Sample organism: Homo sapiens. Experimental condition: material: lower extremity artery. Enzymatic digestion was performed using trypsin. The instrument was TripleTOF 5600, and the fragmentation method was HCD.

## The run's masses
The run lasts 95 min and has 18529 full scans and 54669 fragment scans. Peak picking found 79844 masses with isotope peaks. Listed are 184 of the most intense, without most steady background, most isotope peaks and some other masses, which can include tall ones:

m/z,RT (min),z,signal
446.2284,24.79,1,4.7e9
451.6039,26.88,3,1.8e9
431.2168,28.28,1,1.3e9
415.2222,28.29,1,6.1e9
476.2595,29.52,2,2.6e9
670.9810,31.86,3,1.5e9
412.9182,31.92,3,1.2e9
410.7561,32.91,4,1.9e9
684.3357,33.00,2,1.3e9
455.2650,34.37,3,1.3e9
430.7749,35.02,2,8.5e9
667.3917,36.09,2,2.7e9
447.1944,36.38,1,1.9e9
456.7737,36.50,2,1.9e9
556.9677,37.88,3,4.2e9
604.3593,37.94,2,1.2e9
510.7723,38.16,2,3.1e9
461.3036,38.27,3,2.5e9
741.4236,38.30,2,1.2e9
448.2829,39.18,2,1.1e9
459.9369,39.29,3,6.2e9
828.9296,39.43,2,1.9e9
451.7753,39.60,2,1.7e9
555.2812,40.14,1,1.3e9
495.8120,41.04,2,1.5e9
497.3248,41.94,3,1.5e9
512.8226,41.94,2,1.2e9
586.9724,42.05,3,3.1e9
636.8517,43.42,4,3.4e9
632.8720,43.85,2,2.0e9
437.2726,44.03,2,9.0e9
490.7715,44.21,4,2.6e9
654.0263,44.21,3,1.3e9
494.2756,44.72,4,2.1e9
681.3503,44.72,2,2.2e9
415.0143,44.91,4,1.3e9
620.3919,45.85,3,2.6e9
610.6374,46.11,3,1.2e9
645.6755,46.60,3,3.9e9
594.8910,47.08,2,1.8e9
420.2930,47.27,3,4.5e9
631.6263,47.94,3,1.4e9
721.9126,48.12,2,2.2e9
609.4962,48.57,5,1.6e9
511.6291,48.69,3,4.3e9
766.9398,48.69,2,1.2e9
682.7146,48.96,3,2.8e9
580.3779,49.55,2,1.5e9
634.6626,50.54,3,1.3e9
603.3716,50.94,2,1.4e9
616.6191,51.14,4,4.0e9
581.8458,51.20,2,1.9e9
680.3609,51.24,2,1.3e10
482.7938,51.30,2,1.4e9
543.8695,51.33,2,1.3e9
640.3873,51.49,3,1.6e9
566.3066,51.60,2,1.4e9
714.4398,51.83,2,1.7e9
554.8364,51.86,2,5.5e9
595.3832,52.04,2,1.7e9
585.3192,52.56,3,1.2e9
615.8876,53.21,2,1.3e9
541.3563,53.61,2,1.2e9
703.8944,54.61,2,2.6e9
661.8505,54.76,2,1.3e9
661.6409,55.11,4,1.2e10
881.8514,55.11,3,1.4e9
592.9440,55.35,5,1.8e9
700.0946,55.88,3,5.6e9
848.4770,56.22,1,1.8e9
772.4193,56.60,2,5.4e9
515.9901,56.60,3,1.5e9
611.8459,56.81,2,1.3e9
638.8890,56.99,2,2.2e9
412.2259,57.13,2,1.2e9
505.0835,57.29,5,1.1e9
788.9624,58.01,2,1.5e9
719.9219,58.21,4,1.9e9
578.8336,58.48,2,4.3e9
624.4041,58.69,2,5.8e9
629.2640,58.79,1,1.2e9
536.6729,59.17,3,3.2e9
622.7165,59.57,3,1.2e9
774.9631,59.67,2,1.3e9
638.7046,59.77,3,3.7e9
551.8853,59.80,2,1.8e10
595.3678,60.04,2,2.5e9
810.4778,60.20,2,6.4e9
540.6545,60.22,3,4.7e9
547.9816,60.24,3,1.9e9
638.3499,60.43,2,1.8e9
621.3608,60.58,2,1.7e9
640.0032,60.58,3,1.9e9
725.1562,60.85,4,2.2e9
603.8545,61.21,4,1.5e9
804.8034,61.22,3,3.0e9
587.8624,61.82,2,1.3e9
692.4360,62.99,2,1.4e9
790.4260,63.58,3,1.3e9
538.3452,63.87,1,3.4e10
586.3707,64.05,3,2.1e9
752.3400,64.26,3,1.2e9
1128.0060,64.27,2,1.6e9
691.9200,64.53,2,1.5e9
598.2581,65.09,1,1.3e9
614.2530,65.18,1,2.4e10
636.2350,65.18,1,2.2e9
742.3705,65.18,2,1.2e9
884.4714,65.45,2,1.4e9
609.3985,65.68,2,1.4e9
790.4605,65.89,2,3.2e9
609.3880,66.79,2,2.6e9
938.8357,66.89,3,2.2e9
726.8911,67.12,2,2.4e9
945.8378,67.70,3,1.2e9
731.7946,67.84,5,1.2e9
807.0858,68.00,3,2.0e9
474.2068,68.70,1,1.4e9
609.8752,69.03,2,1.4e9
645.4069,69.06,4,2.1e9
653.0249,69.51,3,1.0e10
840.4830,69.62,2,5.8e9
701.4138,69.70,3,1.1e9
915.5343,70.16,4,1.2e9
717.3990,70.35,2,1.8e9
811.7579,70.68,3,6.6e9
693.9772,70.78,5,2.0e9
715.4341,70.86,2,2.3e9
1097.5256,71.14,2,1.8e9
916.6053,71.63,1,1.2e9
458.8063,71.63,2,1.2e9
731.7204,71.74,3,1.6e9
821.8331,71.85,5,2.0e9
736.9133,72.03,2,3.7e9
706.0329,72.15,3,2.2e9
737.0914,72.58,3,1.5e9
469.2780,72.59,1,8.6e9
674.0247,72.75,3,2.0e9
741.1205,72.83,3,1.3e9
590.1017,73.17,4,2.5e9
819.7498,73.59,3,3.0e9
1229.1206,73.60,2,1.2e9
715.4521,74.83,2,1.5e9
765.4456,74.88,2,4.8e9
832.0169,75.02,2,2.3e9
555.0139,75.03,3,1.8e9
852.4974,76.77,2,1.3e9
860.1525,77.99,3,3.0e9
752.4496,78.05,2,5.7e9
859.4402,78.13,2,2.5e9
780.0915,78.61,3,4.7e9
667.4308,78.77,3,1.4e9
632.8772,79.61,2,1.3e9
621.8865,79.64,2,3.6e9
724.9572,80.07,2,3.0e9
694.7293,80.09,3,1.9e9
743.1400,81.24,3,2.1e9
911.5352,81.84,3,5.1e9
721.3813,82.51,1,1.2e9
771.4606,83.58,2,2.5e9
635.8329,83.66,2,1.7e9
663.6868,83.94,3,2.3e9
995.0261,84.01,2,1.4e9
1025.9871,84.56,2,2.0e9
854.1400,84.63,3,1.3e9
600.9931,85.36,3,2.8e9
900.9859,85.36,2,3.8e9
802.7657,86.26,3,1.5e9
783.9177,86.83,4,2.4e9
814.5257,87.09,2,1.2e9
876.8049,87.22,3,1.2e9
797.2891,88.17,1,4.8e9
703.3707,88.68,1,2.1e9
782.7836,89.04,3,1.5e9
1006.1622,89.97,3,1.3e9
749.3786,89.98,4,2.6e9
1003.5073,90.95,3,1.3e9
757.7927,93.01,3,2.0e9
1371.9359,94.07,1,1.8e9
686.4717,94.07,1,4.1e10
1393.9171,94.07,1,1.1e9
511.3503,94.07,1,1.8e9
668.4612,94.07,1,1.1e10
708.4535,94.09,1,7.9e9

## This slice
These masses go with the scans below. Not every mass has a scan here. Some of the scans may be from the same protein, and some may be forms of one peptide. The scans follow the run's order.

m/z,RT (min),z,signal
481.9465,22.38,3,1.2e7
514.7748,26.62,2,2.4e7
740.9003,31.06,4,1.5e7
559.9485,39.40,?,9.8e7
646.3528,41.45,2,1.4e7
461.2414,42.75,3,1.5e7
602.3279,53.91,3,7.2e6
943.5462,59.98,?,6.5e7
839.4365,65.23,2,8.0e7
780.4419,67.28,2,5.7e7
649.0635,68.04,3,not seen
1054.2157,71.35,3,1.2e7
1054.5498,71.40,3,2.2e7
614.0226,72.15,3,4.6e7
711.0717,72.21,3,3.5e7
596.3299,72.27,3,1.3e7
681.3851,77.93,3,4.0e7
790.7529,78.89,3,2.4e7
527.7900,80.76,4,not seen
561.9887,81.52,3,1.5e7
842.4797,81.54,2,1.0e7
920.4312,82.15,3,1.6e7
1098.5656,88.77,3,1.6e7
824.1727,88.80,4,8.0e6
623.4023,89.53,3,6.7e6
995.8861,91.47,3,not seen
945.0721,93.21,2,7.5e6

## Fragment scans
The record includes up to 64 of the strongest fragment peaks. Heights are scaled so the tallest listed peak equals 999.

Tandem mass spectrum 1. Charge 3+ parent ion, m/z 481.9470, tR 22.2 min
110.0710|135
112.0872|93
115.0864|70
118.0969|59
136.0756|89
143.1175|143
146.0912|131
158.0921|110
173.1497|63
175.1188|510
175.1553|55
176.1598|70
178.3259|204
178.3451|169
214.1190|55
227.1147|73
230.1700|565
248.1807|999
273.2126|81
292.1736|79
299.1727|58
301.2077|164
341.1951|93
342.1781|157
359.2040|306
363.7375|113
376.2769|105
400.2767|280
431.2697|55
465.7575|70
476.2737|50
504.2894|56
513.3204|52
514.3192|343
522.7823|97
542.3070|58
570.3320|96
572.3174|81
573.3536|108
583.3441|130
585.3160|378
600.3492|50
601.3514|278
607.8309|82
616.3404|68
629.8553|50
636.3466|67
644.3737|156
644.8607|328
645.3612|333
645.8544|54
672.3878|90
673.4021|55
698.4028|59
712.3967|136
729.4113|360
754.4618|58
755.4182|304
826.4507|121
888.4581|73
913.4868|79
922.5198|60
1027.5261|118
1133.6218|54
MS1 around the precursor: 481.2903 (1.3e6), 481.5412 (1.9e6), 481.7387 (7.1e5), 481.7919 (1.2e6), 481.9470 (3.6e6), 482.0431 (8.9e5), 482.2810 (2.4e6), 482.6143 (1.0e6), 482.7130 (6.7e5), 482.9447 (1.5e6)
Proposed sequence: [TMT6plex]-AVNSAGISRPSR (confidence 0.99)
Peak annotations: 112.0872 imm(R-NH3) | 158.0921 y1-NH3+ | 175.1188 y1+ | 214.1190 int VN | 230.1700 cleaved tag | 273.2126 a1+ | 301.2077 b1+ | 341.1951 y3-H2O+ | 342.1781 y3-NH3+ | 359.2040 y3+ | 400.2767 b2+ | 465.7575 y9++ | 476.2737 parent-NH3+++ | 514.3192 b3+ | 522.7823 y10++ | 572.3174 y11++ | 573.3536 a4+ | 583.3441 b4-H2O+ | 585.3160 y5-NH3+ | 601.3514 b4+ | 672.3878 b5+ | 729.4113 b6+ | 755.4182 y7-NH3+ | 826.4507 y8-NH3+ | 913.4868 y9-NH3+ | 1027.5261 y10-NH3+

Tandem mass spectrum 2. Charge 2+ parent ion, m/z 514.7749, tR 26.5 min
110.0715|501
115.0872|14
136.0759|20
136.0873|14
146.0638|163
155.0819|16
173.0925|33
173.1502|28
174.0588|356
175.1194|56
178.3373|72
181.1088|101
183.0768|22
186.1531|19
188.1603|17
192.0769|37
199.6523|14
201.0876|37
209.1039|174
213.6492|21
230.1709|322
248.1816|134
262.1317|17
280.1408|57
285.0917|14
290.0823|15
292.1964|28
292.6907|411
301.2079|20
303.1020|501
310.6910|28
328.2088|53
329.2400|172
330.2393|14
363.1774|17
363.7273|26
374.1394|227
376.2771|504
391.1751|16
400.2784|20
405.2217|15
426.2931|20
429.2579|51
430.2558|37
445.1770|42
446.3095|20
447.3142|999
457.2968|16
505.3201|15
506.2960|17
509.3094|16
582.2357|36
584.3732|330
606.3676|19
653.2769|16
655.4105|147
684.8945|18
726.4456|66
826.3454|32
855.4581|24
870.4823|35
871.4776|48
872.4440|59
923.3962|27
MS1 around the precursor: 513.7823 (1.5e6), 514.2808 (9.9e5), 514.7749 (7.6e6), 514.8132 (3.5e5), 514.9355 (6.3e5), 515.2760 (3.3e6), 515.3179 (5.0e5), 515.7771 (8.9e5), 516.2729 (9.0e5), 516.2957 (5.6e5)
Proposed sequence: [Acetyl]-MEAAHAK[TMT6plex] (confidence 0.99)
Peak annotations: 110.0715 imm(H) | 146.0638 a1+ | 173.0925 int EA-CO | 174.0588 b1+ | 181.1088 int AH-CO | 183.0768 int EA-H2O | 201.0876 int EA | 209.1039 int AH | 230.1709 cleaved tag | 280.1408 int AAH | 285.0917 b2-H2O+ | 303.1020 b2+ | 328.2088 y4++ | 363.7273 y5++ | 374.1394 b3+ | 376.2771 y1+ | 445.1770 b4+ | 447.3142 y2+ | 582.2357 b5+ | 584.3732 y3+ | 653.2769 b6+ | 655.4105 y4+ | 726.4456 y5+

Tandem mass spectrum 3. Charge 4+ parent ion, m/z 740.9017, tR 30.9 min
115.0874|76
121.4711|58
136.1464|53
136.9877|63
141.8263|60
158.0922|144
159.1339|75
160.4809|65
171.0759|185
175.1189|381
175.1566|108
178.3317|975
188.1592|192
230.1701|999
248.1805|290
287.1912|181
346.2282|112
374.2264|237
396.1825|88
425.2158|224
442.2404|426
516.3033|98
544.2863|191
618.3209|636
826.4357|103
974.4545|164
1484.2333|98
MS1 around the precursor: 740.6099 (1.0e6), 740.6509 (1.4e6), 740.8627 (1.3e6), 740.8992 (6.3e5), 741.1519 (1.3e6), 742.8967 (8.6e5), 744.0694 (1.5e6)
Proposed sequence: not identified

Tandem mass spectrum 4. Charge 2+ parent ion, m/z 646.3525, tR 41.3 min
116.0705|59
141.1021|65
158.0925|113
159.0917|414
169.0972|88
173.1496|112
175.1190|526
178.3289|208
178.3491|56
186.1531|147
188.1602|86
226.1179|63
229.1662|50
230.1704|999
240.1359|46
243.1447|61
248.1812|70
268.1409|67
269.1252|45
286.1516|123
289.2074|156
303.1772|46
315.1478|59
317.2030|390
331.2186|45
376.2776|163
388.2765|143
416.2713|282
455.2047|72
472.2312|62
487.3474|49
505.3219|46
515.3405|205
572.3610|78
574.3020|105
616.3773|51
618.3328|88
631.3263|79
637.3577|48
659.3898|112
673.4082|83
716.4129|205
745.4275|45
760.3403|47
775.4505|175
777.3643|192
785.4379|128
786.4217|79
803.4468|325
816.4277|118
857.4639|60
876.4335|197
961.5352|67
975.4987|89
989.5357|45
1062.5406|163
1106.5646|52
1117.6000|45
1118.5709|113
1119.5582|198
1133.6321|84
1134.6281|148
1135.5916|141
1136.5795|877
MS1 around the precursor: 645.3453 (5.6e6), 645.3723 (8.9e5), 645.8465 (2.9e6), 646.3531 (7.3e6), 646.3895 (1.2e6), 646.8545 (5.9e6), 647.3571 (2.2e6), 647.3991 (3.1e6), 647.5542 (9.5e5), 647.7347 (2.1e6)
Proposed sequence: [TMT6plex]-SVVGSGSWQR (confidence 0.99)
Peak annotations: 158.0925 y1-NH3+ | 159.0917 imm(W) | 175.1190 y1+ | 230.1704 cleaved tag | 286.1516 y2-NH3+ | 289.2074 a1+ | 303.1772 y2+ | 315.1478 int WQ | 317.2030 b1+ | 388.2765 a2+ | 416.2713 b2+ | 472.2312 y3-NH3+ | 487.3474 a3+ | 515.3405 b3+ | 572.3610 b4+ | 659.3898 b5+ | 716.4129 b6+ | 760.3403 y7-NH3+ | 775.4505 a7+ | 777.3643 y7+ | 785.4379 b7-H2O+ | 803.4468 b7+ | 876.4335 y8+ | 961.5352 a8+ | 975.4987 y9+ | 989.5357 b8+

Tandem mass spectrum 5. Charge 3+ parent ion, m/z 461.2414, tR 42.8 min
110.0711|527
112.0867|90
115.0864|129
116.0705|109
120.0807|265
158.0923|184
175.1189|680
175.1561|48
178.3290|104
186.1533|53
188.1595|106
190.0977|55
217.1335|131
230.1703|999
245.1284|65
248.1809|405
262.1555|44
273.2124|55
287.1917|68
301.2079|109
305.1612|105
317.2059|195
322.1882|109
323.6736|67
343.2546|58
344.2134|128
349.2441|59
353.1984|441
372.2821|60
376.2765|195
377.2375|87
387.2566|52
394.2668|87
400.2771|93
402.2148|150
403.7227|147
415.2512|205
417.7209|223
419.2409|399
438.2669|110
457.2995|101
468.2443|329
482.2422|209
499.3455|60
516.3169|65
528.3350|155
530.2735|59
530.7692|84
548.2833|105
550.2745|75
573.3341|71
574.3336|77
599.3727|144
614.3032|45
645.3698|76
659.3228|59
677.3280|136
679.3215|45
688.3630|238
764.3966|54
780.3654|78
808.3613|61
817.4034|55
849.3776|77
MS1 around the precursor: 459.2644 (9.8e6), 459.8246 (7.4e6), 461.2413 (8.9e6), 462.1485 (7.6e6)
Proposed sequence: [TMT6plex]-FRGDEEPFR (confidence 0.99)
Peak annotations: 112.0867 imm(R-NH3) | 120.0807 imm(F) | 158.0923 y1-NH3+ | 175.1189 y1+ | 230.1703 cleaved tag | 305.1612 y2-NH3+ | 322.1882 y2+ | 349.2441 a1+ | 353.1984 b4++ | 377.2375 b1+ | 402.2148 y3-NH3+ | 417.7209 b5++ | 419.2409 y3+ | 482.2422 b6++ | 516.3169 b2-NH3+ | 530.2735 y4-H2O+ | 530.7692 b7++ | 548.2833 y4+ | 573.3341 b3-NH3+ | 659.3228 y5-H2O+ | 677.3280 y5+ | 688.3630 b4-NH3+ | 817.4034 b5-NH3+ | 849.3776 y7+

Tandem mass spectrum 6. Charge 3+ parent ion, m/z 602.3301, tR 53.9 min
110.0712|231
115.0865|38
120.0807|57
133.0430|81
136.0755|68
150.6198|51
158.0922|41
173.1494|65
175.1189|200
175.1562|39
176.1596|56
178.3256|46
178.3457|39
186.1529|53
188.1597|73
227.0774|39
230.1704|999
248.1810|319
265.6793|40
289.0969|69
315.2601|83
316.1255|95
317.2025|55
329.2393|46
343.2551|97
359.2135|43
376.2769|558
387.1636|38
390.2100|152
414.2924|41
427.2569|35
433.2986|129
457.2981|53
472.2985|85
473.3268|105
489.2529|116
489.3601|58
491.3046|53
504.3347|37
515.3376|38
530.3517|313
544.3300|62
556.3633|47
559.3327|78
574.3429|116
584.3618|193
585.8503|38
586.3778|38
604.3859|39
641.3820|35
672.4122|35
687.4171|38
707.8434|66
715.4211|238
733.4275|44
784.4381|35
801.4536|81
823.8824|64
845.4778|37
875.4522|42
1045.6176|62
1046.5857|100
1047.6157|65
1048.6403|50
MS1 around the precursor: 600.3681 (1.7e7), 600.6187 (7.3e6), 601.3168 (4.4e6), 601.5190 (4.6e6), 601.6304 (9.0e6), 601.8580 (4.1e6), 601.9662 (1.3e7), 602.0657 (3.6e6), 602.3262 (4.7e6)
Proposed sequence: [TMT6plex]-DGSLIC[Carbamidomethyl]QAAEPGK[TMT6plex] picked at isotope +1 (confidence 0.99)
Peak annotations: 133.0430 imm(C(cam)) | 230.1704 cleaved tag | 265.6793 y3++ | 317.2025 a1+ | 376.2769 y1+ | 433.2986 y2+ | 489.2529 b3+ | 530.3517 y3+ | 641.3820 y4-H2O+ | 715.4211 b5+ | 784.4381 y6-NH3+ | 875.4522 b6+

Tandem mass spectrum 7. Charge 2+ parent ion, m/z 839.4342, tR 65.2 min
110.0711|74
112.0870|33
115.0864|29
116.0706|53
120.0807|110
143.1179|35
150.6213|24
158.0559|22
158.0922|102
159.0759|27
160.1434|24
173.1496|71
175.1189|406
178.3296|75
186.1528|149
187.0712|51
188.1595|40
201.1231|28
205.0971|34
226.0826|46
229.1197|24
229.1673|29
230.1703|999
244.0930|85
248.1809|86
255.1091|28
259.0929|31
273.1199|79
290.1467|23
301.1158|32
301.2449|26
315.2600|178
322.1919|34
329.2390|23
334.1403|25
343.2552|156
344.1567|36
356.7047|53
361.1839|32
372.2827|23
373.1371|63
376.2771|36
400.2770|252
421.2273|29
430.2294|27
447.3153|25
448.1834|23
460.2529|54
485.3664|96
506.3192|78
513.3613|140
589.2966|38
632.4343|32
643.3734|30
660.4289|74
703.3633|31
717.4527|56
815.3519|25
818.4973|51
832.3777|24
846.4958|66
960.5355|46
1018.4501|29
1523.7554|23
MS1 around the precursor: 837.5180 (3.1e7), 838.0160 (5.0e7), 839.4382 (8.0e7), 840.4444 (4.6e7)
Proposed sequence: [TMT6plex]-IGIFGENEEVADR (confidence 0.99)
Peak annotations: 112.0870 imm(R-NH3) | 120.0807 imm(F) | 158.0922 y1-NH3+ | 159.0759 int GE-CO | 175.1189 y1+ | 187.0712 int GE | 201.1231 int EV-CO | 205.0971 int FG | 226.0826 int EN-H2O | 229.1197 int EV | 230.1703 cleaved tag | 244.0930 int EN | 259.0929 int EE | 273.1199 y2-NH3+ | 290.1467 y2+ | 301.1158 int GEN | 315.2600 a1+ | 334.1403 int FGE | 343.2552 b1+ | 344.1567 y3-NH3+ | 361.1839 y3+ | 372.2827 a2+ | 373.1371 int ENE | 400.2770 b2+ | 448.1834 int FGEN | 460.2529 y4+ | 485.3664 a3+ | 513.3613 b3+ | 589.2966 y5+ | 632.4343 a4+ | 660.4289 b4+ | 717.4527 b5+ | 815.3519 y7-NH3+ | 818.4973 a6+ | 832.3777 y7+ | 846.4958 b6+ | 960.5355 b7+ | 1018.4501 y9+

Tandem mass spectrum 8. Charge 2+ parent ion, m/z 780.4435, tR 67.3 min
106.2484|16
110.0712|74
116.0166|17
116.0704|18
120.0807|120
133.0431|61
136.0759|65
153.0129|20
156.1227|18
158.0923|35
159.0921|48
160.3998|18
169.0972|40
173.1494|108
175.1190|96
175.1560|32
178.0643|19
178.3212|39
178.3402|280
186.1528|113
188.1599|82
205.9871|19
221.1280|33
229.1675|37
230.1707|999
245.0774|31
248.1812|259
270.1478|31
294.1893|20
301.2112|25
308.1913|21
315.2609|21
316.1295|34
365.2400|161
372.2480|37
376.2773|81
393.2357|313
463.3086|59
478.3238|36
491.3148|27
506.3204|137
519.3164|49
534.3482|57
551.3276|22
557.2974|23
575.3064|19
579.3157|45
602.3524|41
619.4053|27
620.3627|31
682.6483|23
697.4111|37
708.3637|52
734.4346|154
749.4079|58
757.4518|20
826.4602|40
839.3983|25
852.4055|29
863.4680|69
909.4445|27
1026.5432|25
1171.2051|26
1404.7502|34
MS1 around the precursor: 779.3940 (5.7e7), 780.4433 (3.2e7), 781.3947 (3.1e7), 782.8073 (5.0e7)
Proposed sequence: [TMT6plex]-YLLDEYASK[TMT6plex] (confidence 0.99)
Peak annotations: 136.0759 imm(Y) | 230.1707 cleaved tag | 365.2400 a1+ | 376.2773 y1+ | 393.2357 b1+ | 463.3086 y2+ | 478.3238 a2+ | 506.3204 b2+ | 534.3482 y3+ | 619.4053 b3+ | 697.4111 y4+ | 734.4346 b4+ | 826.4602 y5+ | 863.4680 b5+ | 1026.5432 b6+

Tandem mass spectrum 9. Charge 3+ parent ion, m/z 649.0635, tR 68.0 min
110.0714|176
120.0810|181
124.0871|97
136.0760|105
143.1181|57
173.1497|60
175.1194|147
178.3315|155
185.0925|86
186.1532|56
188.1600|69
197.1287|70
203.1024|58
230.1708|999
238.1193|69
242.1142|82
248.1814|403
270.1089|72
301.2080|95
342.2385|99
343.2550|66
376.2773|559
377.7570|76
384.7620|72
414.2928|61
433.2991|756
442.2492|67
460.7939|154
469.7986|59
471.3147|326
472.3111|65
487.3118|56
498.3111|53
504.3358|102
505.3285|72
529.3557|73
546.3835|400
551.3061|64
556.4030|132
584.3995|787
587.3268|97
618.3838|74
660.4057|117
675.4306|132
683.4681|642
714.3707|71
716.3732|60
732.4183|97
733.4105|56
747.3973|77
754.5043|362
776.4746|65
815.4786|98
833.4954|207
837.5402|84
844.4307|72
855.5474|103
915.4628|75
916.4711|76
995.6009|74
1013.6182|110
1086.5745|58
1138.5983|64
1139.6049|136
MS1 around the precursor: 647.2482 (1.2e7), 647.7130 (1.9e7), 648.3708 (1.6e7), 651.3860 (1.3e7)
Proposed sequence: [TMT6plex]-ALGIVATTGVGTEIGK[TMT6plex] (confidence 0.99)
Peak annotations: 185.0925 int TT-H2O | 203.1024 int TT | 230.1708 cleaved tag | 301.2080 b1+ | 376.2773 y1+ | 414.2928 b2+ | 433.2991 y2+ | 471.3147 b3+ | 529.3557 y3-NH3+ | 546.3835 y3+ | 556.4030 a4+ | 584.3995 b4+ | 675.4306 y4+ | 683.4681 b5+ | 754.5043 b6+ | 776.4746 y5+ | 815.4786 y6-H2O+ | 833.4954 y6+ | 837.5402 b7-H2O+ | 855.5474 b7+ | 1013.6182 b9+

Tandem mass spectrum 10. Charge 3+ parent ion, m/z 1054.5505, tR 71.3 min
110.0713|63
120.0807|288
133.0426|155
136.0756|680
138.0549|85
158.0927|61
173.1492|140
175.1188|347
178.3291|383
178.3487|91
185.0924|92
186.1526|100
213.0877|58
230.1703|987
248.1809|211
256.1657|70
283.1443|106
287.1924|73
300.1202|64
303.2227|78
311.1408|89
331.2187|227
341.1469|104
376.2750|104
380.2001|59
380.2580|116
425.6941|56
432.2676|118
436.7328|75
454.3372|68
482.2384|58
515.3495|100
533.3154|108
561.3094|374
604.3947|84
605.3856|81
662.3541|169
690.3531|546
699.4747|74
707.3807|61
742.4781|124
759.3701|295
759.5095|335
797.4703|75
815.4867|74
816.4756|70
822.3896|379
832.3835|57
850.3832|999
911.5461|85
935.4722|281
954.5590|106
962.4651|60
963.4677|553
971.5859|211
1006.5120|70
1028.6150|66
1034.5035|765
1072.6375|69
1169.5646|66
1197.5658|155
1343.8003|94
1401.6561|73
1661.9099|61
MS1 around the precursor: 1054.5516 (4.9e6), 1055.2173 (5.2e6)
Proposed sequence: [TMT6plex]-TTEEC[Carbamidomethyl]LAYFGVSETTGLTPDQVK[TMT6plex]R picked at isotope +1 (confidence 0.99)
Peak annotations: 120.0807 imm(F) | 133.0426 imm(C(cam)) | 136.0756 imm(Y) | 158.0927 y1-NH3+ | 175.1188 y1+ | 185.0924 int PD-CO | 213.0877 int PD | 230.1703 cleaved tag | 283.1443 int YF-CO | 303.2227 a1+ | 311.1408 int YF | 331.2187 b1+ | 341.1469 int PDQ | 380.2580 y4++ | 432.2676 b2+ | 515.3495 y2-NH3+ | 533.3154 a3+ | 561.3094 b3+ | 662.3541 a4+ | 690.3531 b4+ | 742.4781 y4-NH3+ | 759.5095 y4+ | 797.4703 int PDQVK[TMT6plex] | 822.3896 a5+ | 832.3835 b5-H2O+ | 850.3832 b5+ | 935.4722 a6+ | 954.5590 y6-NH3+ | 963.4677 b6+ | 971.5859 y6+ | 1006.5120 a7+ | 1034.5035 b7+ | 1072.6375 y7+ | 1197.5658 b8+ | 1343.8003 y10+ | 1401.6561 b10+

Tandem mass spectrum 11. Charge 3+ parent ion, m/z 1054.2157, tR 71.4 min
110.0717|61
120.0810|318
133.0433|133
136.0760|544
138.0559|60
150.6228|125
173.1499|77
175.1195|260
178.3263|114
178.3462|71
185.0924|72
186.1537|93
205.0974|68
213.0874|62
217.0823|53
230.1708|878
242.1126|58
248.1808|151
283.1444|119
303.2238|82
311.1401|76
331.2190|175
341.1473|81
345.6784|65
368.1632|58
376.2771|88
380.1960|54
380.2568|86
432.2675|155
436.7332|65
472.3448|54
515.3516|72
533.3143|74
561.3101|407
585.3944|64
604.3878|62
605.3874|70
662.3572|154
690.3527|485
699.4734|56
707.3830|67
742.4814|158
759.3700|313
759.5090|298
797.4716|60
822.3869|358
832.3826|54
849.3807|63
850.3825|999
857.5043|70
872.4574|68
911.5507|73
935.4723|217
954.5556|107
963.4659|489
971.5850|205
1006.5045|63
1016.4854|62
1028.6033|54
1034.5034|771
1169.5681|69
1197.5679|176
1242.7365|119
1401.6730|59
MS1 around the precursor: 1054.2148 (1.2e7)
Proposed sequence: [TMT6plex]-TTEEC[Carbamidomethyl]LAYFGVSETTGLTPDQVK[TMT6plex]R (confidence 0.99)
Peak annotations: 120.0810 imm(F) | 133.0433 imm(C(cam)) | 136.0760 imm(Y) | 175.1195 y1+ | 185.0924 int PD-CO | 205.0974 int FG | 213.0874 int PD | 217.0823 int SE | 230.1708 cleaved tag | 283.1444 int YF-CO | 303.2238 a1+ | 311.1401 int YF | 331.2190 b1+ | 341.1473 int PDQ | 368.1632 int YFG | 380.2568 y4++ | 432.2675 b2+ | 515.3516 y2-NH3+ | 533.3143 a3+ | 561.3101 b3+ | 585.3944 int QVK[TMT6plex] | 662.3572 a4+ | 690.3527 b4+ | 742.4814 y4-NH3+ | 759.5090 y4+ | 797.4716 int PDQVK[TMT6plex] | 822.3869 a5+ | 850.3825 b5+ | 857.5043 y5-NH3+ | 935.4723 a6+ | 954.5556 y6-NH3+ | 963.4659 b6+ | 971.5850 y6+ | 1006.5045 a7+ | 1016.4854 b7-H2O+ | 1034.5034 b7+ | 1169.5681 a8+ | 1197.5679 b8+ | 1242.7365 y9+ | 1401.6730 b10+

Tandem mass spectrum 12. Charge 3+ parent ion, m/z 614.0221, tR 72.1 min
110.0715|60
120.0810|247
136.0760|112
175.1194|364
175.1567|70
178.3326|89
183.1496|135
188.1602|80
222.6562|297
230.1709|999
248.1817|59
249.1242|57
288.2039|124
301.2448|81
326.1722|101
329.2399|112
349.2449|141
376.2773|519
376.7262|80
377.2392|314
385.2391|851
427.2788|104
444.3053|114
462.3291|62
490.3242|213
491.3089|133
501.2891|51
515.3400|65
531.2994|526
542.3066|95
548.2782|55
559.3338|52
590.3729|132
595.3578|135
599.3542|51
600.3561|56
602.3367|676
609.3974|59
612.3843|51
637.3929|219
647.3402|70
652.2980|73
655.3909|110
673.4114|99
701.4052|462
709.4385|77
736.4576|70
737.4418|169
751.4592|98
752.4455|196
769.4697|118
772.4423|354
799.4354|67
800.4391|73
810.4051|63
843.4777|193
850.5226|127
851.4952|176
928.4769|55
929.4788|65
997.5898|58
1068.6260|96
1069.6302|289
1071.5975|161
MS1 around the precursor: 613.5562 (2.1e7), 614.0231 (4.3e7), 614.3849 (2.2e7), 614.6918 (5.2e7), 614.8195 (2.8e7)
Proposed sequence: [TMT6plex]-VSDAVAALDPLDLRR (confidence 0.99)
Peak annotations: 175.1194 y1+ | 222.6562 y3++ | 230.1709 cleaved tag | 301.2448 a1+ | 326.1722 int LDP | 329.2399 b1+ | 376.7262 y6-NH3++ | 385.2391 y6++ | 427.2788 y3-NH3+ | 444.3053 y3+ | 531.2994 b3+ | 542.3066 y4-NH3+ | 559.3338 y4+ | 595.3578 int PLDLR | 602.3367 b4+ | 655.3909 y12++ | 673.4114 a5+ | 701.4052 b5+ | 751.4592 y6-H2O+ | 752.4455 y6-NH3+ | 769.4697 y6+ | 772.4423 b6+ | 843.4777 b7+ | 997.5898 y8+ | 1068.6260 y9+ | 1071.5975 b9+

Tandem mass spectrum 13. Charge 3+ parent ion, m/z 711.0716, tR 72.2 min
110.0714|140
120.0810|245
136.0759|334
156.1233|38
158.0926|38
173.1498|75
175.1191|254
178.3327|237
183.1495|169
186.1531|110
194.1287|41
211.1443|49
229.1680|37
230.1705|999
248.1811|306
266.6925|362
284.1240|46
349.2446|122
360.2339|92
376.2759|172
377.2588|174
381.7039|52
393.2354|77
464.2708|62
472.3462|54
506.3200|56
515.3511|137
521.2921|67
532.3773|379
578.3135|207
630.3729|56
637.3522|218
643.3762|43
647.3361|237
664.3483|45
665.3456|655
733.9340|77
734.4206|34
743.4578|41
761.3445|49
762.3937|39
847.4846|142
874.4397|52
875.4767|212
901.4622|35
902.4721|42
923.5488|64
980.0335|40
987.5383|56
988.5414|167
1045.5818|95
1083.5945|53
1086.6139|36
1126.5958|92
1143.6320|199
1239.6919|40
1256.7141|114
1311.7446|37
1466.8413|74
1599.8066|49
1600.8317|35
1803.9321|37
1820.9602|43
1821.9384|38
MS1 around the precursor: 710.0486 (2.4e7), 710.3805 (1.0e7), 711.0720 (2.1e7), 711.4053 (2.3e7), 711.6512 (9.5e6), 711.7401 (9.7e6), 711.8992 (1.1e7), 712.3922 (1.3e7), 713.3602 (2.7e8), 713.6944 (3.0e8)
Proposed sequence: [TMT6plex]-FSGGSPILGYYLDK[TMT6plex]R (confidence 0.99)
Peak annotations: 120.0810 imm(F) | 136.0759 imm(Y) | 158.0926 y1-NH3+ | 175.1191 y1+ | 183.1495 int PI-CO | 211.1443 int PI | 230.1705 cleaved tag | 266.6925 y2++ | 349.2446 a1+ | 464.2708 b2+ | 515.3511 y2-NH3+ | 521.2921 b3+ | 532.3773 y2+ | 578.3135 b4+ | 630.3729 y3-NH3+ | 637.3522 a5+ | 647.3361 b5-H2O+ | 665.3456 b5+ | 733.9340 y10++ | 743.4578 y4-NH3+ | 762.3937 b6+ | 847.4846 a7+ | 875.4767 b7+ | 923.5488 y5+ | 1045.5818 b9+ | 1086.6139 y6+ | 1126.5958 y7-NH3+ | 1143.6320 y7+ | 1239.6919 y8-NH3+ | 1256.7141 y8+ | 1466.8413 y10+ | 1599.8066 b13+

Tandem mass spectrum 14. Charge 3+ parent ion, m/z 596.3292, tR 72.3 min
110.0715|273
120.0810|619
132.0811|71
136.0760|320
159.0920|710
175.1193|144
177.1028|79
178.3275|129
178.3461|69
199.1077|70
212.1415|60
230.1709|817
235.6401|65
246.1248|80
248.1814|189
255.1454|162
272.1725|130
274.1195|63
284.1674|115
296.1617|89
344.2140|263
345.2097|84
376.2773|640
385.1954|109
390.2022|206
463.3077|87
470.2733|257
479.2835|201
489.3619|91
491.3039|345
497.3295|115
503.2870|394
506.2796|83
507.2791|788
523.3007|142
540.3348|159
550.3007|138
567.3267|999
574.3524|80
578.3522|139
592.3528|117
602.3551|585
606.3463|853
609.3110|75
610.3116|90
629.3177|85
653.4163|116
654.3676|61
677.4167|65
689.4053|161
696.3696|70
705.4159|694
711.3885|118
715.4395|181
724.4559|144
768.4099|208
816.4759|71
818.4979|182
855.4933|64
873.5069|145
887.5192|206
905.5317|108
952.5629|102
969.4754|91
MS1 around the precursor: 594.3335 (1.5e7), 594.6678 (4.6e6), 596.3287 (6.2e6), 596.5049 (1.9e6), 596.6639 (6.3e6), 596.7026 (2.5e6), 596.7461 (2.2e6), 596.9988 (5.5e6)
Proposed sequence: [TMT6plex]-NYVVLSWEPPTPR (confidence 0.99)
Peak annotations: 136.0760 imm(Y) | 159.0920 imm(W) | 175.1193 y1+ | 199.1077 int PT | 230.1709 cleaved tag | 235.6401 y4++ | 246.1248 int SW-CO | 255.1454 y2-NH3+ | 272.1725 y2+ | 274.1195 int SW | 284.1674 y5++ | 296.1617 int PPT | 344.2140 b1+ | 470.2733 y4+ | 479.2835 a2+ | 507.2791 b2+ | 550.3007 y5-NH3+ | 567.3267 y5+ | 578.3522 a3+ | 606.3463 b3+ | 677.4167 a4+ | 696.3696 y6+ | 705.4159 b4+ | 818.4979 b5+ | 887.5192 b6-H2O+ | 905.5317 b6+ | 969.4754 y8+

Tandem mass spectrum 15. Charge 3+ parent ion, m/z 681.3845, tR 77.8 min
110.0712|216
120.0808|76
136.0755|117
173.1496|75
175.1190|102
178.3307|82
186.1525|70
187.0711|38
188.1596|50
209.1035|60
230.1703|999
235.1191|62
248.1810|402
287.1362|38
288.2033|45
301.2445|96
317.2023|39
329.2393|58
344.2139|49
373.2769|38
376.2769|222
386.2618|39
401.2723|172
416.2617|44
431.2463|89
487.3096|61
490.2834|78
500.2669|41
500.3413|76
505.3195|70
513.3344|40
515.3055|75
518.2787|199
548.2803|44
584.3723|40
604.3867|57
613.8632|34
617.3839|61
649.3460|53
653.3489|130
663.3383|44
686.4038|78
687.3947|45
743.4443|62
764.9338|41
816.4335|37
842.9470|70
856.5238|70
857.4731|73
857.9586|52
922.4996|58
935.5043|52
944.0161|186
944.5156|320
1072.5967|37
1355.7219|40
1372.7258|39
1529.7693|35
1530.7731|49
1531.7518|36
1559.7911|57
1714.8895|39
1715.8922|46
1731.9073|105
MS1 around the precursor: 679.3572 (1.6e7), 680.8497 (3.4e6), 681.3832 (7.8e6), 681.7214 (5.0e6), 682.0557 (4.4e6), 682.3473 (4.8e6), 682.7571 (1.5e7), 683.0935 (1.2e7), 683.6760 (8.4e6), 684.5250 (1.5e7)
Proposed sequence: no confident match

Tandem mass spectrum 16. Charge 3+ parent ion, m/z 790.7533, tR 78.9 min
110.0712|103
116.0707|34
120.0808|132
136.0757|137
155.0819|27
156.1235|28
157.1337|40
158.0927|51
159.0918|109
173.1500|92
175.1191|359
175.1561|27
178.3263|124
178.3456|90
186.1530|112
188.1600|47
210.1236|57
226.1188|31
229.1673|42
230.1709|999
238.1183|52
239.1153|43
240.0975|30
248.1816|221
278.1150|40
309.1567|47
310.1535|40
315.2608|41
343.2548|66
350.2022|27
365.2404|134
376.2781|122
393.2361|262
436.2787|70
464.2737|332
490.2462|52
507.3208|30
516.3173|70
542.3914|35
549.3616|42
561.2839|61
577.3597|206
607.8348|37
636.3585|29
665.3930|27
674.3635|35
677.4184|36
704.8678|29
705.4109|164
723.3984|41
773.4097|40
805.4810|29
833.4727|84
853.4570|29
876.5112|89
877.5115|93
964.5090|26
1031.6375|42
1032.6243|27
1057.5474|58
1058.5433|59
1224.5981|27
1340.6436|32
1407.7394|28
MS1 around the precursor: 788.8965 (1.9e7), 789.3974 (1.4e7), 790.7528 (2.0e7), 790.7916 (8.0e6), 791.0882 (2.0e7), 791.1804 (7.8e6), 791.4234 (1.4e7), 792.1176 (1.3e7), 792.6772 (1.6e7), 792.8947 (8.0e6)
Proposed sequence: [TMT6plex]-YAIQQMMEDK[TMT6plex]LAWER (confidence 0.99)
Peak annotations: 136.0757 imm(Y) | 158.0927 y1-NH3+ | 159.0918 imm(W) | 175.1191 y1+ | 230.1709 cleaved tag | 365.2404 a1+ | 393.2361 b1+ | 436.2787 a2+ | 464.2737 b2+ | 490.2462 y3+ | 507.3208 y6-H2O++ | 516.3173 y6++ | 542.3914 int K[TMT6plex]LA | 549.3616 a3+ | 561.2839 y4+ | 577.3597 b3+ | 674.3635 y5+ | 677.4184 a4+ | 705.4109 b4+ | 805.4810 a5+ | 833.4727 b5+ | 964.5090 b6+ | 1031.6375 y6+ | 1224.5981 b8+

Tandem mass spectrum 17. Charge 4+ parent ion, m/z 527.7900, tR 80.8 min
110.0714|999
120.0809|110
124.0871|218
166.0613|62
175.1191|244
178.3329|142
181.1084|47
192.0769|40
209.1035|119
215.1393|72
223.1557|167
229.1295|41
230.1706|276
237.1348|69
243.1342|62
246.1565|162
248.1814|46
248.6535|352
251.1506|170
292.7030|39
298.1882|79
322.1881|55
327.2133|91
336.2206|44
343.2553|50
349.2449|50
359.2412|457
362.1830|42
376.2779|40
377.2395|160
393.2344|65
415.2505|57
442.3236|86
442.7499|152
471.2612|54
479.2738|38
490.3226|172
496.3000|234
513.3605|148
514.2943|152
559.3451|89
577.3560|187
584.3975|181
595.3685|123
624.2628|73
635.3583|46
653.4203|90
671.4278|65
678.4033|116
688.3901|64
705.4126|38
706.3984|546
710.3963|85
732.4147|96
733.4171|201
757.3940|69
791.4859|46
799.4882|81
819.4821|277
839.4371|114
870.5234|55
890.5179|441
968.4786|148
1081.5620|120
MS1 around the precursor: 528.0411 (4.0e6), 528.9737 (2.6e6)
Proposed sequence: [TMT6plex]-FLSELAHLEEDVHLAR (confidence 0.99)
Peak annotations: 110.0714 imm(H) | 120.0809 imm(F) | 175.1191 y1+ | 181.1084 int AH-CO | 209.1035 int AH | 215.1393 int EL-CO | 223.1557 int HL-CO | 229.1295 y2-NH3+ | 230.1706 cleaved tag | 237.1348 int VH | 243.1342 int EL | 246.1565 y2+ | 248.6535 y4++ | 251.1506 int HL | 298.1882 y5++ | 322.1881 int LAH | 349.2449 a1+ | 359.2412 y3+ | 377.2395 b1+ | 479.2738 y4-NH3+ | 490.3226 b2+ | 496.3000 y4+ | 514.2943 b7++ | 559.3451 b3-H2O+ | 577.3560 b3+ | 595.3685 y5+ | 635.3583 b9++ | 678.4033 a4+ | 688.3901 b4-H2O+ | 706.3984 b4+ | 710.3963 y6+ | 757.3940 b11++ | 791.4859 a5+ | 819.4821 b5+ | 839.4371 y7+ | 890.5179 b6+ | 968.4786 y8+ | 1081.5620 y9+

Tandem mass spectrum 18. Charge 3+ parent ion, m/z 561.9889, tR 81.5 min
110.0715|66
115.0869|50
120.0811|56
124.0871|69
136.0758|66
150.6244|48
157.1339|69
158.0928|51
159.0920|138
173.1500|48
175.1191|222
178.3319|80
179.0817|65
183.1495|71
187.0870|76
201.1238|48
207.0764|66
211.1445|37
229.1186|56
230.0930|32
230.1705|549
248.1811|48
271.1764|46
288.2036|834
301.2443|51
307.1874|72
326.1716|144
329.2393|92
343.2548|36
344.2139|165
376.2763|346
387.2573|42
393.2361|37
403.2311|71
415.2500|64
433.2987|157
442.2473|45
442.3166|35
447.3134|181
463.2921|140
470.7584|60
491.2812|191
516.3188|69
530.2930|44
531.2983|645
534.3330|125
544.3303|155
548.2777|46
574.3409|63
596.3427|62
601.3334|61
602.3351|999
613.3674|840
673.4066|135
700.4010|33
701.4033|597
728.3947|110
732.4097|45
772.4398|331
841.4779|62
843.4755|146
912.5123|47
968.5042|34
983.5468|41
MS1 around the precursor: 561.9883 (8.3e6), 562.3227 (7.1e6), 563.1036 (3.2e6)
Relative to scan 12, the neutral mass is about 156.10 Da lighter. The peaks in common include scan 12's b1+, b3+, b4+, b5+, b6+, b7+ and y1+. Moved by the same mass, divided by the ion's charge: scan 12's y3+ to 288.2036 (y2+ here), y4+ to 403.2311 (y3+ here), y6+ to 613.3674 (y5+ here), y6++ to 307.1874 (y5++ here), y8+ to 841.4779 (y7+ here).
Proposed sequence: [TMT6plex]-VSDAVAALDPLDLR (confidence 0.99)
Peak annotations: 158.0928 y1-NH3+ | 175.1191 y1+ | 183.1495 int PL-CO | 201.1238 int LD-CO | 211.1445 int PL | 229.1186 int LD | 230.1705 cleaved tag | 271.1764 y2-NH3+ | 288.2036 y2+ | 301.2443 a1+ | 307.1874 y5++ | 326.1716 int LDP | 329.2393 b1+ | 403.2311 y3+ | 516.3188 y4+ | 531.2983 b3+ | 574.3409 a4+ | 596.3427 y5-NH3+ | 602.3351 b4+ | 613.3674 y5+ | 673.4066 a5+ | 701.4033 b5+ | 728.3947 y6+ | 772.4398 b6+ | 841.4779 y7+ | 843.4755 b7+ | 912.5123 y8+ | 983.5468 y9+

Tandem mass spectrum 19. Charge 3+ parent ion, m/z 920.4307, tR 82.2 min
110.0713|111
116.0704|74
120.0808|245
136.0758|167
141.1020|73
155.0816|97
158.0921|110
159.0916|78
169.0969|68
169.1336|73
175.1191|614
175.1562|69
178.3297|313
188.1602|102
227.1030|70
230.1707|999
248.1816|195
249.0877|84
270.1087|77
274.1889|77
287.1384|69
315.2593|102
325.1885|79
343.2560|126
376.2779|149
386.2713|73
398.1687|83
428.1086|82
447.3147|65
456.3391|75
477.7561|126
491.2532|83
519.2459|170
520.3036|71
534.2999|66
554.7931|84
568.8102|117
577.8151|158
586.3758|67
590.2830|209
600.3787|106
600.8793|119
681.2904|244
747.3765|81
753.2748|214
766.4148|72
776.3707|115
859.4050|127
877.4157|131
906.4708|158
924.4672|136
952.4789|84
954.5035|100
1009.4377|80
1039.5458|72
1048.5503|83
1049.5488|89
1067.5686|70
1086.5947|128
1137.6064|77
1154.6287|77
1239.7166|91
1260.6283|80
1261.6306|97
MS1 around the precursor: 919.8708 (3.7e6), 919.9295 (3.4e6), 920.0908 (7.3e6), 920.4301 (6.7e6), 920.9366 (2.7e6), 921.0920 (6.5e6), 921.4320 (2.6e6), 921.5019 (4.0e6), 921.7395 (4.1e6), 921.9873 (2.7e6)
Proposed sequence: [TMT6plex]-C[Carbamidomethyl]EAWTMPEPGPAYDLTFC[Carbamidomethyl]EVR picked at isotope +1 (confidence 0.85); alternatively other (confidence 0.15)
Peak annotations: 120.0808 imm(F) | 136.0758 imm(Y) | 158.0921 y1-NH3+ | 159.0916 imm(W) | 175.1191 y1+ | 230.1707 cleaved tag | 274.1889 y2+ | 491.2532 a2+ | 519.2459 b2+ | 590.2830 b3+ | 776.3707 b4+ | 859.4050 b5-H2O+ | 877.4157 b5+ | 924.4672 y7+

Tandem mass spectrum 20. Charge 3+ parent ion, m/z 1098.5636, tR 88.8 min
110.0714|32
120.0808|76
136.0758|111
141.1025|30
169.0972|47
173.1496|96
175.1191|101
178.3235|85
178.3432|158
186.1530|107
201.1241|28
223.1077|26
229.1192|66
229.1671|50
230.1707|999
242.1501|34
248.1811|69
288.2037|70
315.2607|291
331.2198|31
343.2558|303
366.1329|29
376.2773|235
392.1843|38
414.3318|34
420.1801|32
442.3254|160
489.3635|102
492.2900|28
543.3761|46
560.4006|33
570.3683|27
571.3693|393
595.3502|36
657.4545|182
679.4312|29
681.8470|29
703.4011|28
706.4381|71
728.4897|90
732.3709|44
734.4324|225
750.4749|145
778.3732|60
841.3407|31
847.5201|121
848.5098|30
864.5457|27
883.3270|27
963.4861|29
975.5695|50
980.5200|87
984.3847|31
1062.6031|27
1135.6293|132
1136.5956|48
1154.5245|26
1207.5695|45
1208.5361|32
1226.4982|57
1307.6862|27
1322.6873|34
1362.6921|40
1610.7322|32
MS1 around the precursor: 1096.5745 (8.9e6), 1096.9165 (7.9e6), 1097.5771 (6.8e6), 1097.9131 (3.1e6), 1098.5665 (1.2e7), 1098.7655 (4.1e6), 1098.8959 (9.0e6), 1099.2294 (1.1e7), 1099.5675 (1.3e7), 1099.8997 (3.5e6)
Proposed sequence: [TMT6plex]-IVEYLQSYDEITAMTGDGVNDAPALK[TMT6plex] and a sodium ion in place of a proton (+21.982 Da), position not fixed by the fragments (confidence 0.90)
Peak annotations: 136.0758 imm(Y) | 141.1025 int AP-CO | 169.0972 int AP | 201.1241 int VE-CO | 229.1192 int VE | 230.1707 cleaved tag | 242.1501 int LQ | 315.2607 a1+ | 343.2558 b1+ | 366.1329 int SYD | 376.2773 y1+ | 392.1843 int VEY | 414.3318 a2+ | 442.3254 b2+ | 489.3635 y2+ | 543.3761 a3+ | 560.4006 y3+ | 571.3693 b3+ | 657.4545 y4+ | 706.4381 a4+ | 728.4897 y5+ | 734.4324 b4+ | 847.5201 b5+ | 975.5695 b6+ | 1062.6031 b7+ | 1135.6293 y9+ | 1307.6862 y11+ | 1322.6873 b9-H2O+

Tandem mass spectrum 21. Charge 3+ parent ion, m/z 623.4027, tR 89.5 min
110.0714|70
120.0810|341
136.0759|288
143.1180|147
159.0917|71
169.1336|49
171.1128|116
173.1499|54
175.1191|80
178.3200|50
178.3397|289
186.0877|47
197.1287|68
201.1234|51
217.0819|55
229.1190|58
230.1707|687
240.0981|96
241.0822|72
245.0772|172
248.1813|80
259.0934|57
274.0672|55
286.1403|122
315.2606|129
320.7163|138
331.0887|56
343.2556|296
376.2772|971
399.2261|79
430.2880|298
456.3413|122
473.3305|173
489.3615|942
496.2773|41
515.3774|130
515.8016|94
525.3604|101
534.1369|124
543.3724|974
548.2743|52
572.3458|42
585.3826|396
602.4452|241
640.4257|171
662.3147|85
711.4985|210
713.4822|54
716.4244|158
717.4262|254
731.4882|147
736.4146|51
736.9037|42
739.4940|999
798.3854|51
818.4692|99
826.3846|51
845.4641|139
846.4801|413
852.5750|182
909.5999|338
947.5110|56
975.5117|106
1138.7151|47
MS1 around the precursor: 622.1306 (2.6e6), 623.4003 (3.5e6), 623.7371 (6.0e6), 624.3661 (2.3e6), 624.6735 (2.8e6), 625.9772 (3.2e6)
Proposed sequence: [TMT6plex]-ISLPVIGLDEILK[TMT6plex] (confidence 0.99)
Peak annotations: 143.1180 int IG-CO | 169.1336 int PV-CO | 171.1128 int IG | 197.1287 int PV | 201.1234 int SL | 217.0819 int DE-CO | 229.1190 int LD | 230.1707 cleaved tag | 245.0772 int DE | 286.1403 int GLD | 315.2606 a1+ | 343.2556 b1+ | 376.2772 y1+ | 399.2261 int IGLD | 430.2880 b2+ | 489.3615 y2+ | 515.3774 a3+ | 525.3604 b3-H2O+ | 543.3724 b3+ | 602.4452 y3+ | 640.4257 b4+ | 711.4985 a5+ | 713.4822 y4-H2O+ | 731.4882 y4+ | 739.4940 b5+ | 852.5750 b6+ | 909.5999 b7+

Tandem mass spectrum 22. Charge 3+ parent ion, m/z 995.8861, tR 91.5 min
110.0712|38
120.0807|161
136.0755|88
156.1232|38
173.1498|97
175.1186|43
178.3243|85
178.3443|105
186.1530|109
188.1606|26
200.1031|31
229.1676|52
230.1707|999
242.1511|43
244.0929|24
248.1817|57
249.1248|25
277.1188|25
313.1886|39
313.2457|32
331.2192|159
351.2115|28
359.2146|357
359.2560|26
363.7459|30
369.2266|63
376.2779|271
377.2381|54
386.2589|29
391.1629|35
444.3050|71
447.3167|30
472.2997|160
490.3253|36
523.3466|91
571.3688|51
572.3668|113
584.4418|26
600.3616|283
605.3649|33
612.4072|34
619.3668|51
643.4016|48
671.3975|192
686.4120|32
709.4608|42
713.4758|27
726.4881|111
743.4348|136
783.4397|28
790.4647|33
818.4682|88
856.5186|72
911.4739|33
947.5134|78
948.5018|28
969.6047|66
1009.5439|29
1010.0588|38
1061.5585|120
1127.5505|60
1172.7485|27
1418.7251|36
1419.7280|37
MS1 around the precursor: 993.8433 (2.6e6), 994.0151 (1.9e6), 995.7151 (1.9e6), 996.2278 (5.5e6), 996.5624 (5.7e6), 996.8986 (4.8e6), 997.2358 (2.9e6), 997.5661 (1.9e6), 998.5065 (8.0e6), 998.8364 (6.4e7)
Proposed sequence: [TMT6plex]-FLEYETDLTFVGVVGMLDPPRK[TMT6plex] picked at isotope +1 (confidence 0.80); alternatively other (confidence 0.20)
Peak annotations: 120.0807 imm(F) | 136.0755 imm(Y) | 230.1707 cleaved tag | 363.7459 y4++ | 376.2779 y1+ | 377.2381 b1+ | 490.3253 b2+ | 612.4072 y3-NH3+ | 619.3668 b3+ | 709.4608 y4-NH3+ | 726.4881 y4+ | 911.4739 b5+ | 1127.5505 b7+

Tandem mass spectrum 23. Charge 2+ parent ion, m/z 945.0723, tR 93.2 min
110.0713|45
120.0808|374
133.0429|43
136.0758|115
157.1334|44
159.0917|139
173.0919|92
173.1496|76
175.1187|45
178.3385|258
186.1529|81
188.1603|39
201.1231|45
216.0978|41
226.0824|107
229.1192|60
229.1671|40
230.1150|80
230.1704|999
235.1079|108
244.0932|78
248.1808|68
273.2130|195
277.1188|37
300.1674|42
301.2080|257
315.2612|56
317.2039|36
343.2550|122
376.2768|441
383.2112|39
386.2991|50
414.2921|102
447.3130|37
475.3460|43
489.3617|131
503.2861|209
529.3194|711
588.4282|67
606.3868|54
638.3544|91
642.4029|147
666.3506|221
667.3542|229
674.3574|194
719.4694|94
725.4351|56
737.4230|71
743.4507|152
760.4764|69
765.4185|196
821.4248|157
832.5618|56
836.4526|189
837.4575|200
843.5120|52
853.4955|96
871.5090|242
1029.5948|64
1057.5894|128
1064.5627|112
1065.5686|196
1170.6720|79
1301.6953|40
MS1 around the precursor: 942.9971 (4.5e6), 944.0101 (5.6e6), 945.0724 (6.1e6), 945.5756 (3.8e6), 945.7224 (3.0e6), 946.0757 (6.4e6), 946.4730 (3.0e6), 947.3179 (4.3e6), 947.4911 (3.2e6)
Proposed sequence: [TMT6plex]-ALDLTQWLMVLK[TMT6plex] (confidence 0.99)
Peak annotations: 159.0917 imm(W) | 230.1704 cleaved tag | 273.2130 a1+ | 301.2080 b1+ | 376.2768 y1+ | 386.2991 a2+ | 414.2921 b2+ | 489.3617 y2+ | 529.3194 b3+ | 588.4282 y3+ | 642.4029 b4+ | 719.4694 y4+ | 725.4351 b5-H2O+ | 743.4507 b5+ | 832.5618 y5+ | 843.5120 a6+ | 853.4955 b6-H2O+ | 871.5090 b6+ | 1029.5948 a7+ | 1057.5894 b7+ | 1170.6720 b8+

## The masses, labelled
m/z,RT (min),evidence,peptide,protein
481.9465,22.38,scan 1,[TMT6plex]-AVNSAGISRPSR,MYOM2
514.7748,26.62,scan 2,[Acetyl]-MEAAHAK[TMT6plex],ATP2A1
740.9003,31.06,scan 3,unassigned,-
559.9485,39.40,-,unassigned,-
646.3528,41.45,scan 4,[TMT6plex]-SVVGSGSWQR,MYOM2
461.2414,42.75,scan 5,[TMT6plex]-FRGDEEPFR,MYOM2
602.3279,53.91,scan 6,[TMT6plex]-DGSLIC[Carbamidomethyl]QAAEPGK[TMT6plex] picked at isotope +1,MYOM2
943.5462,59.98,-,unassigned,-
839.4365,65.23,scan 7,[TMT6plex]-IGIFGENEEVADR,ATP2A1
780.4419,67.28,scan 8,[TMT6plex]-YLLDEYASK[TMT6plex],MYOM2
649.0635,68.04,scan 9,[TMT6plex]-ALGIVATTGVGTEIGK[TMT6plex],ATP2A1
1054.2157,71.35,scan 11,[TMT6plex]-TTEEC[Carbamidomethyl]LAYFGVSETTGLTPDQVK[TMT6plex]R,ATP2A1
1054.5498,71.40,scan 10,[TMT6plex]-TTEEC[Carbamidomethyl]LAYFGVSETTGLTPDQVK[TMT6plex]R picked at isotope +1,ATP2A1
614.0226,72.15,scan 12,[TMT6plex]-VSDAVAALDPLDLRR,MYOM2
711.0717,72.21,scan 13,[TMT6plex]-FSGGSPILGYYLDK[TMT6plex]R,MYOM2
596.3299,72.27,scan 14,[TMT6plex]-NYVVLSWEPPTPR,MYOM2
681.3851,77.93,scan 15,unassigned,-
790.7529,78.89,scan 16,[TMT6plex]-YAIQQMMEDK[TMT6plex]LAWER,MYOM2
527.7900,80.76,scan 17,[TMT6plex]-FLSELAHLEEDVHLAR,MYOM2
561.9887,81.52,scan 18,[TMT6plex]-VSDAVAALDPLDLR,MYOM2
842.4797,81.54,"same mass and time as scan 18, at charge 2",[TMT6plex]-VSDAVAALDPLDLR,MYOM2
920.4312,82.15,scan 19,[TMT6plex]-C[Carbamidomethyl]EAWTMPEPGPAYDLTFC[Carbamidomethyl]EVR picked at isotope +1,MYOM2
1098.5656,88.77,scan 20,"[TMT6plex]-IVEYLQSYDEITAMTGDGVNDAPALK[TMT6plex], carrying a sodium ion in place of a proton (+21.982 Da) at an undetermined site",ATP2A1
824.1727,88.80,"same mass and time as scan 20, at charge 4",[TMT6plex]-IVEYLQSYDEITAMTGDGVNDAPALK[TMT6plex] with a sodium ion in place of a proton (+21.982 Da) (unlocalised),ATP2A1
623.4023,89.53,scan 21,[TMT6plex]-ISLPVIGLDEILK[TMT6plex],ATP2A1
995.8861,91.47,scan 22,[TMT6plex]-FLEYETDLTFVGVVGMLDPPRK[TMT6plex] picked at isotope +1 (uncertain),"ATP2A1, if the peptide is right"
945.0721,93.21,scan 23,[TMT6plex]-ALDLTQWLMVLK[TMT6plex],ATP2A1

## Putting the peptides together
- Scans 1, 4, 5, 6, 8, 12, 13, 14, 16, 17, 18 and 19: 12 peptides of Myomesin-2 (MYOM2, P54296). These scans cover residues 27-35, 104-119, 129-143, 190-202, 249-257, 459-485, 525-537, 549-558, 736-750 and 805-825 of its 1465 residues.
- Scans 2, 7, 9, 10, 11, 20, 21 and 23: 7 peptides of Sarcoplasmic/endoplasmic reticulum calcium ATPase 1 (ATP2A1, O14983). These scans cover residues 1-31, 219-234, 639-651, 687-712 and 961-985 of its 1001 residues. Scan 22 may belong here too.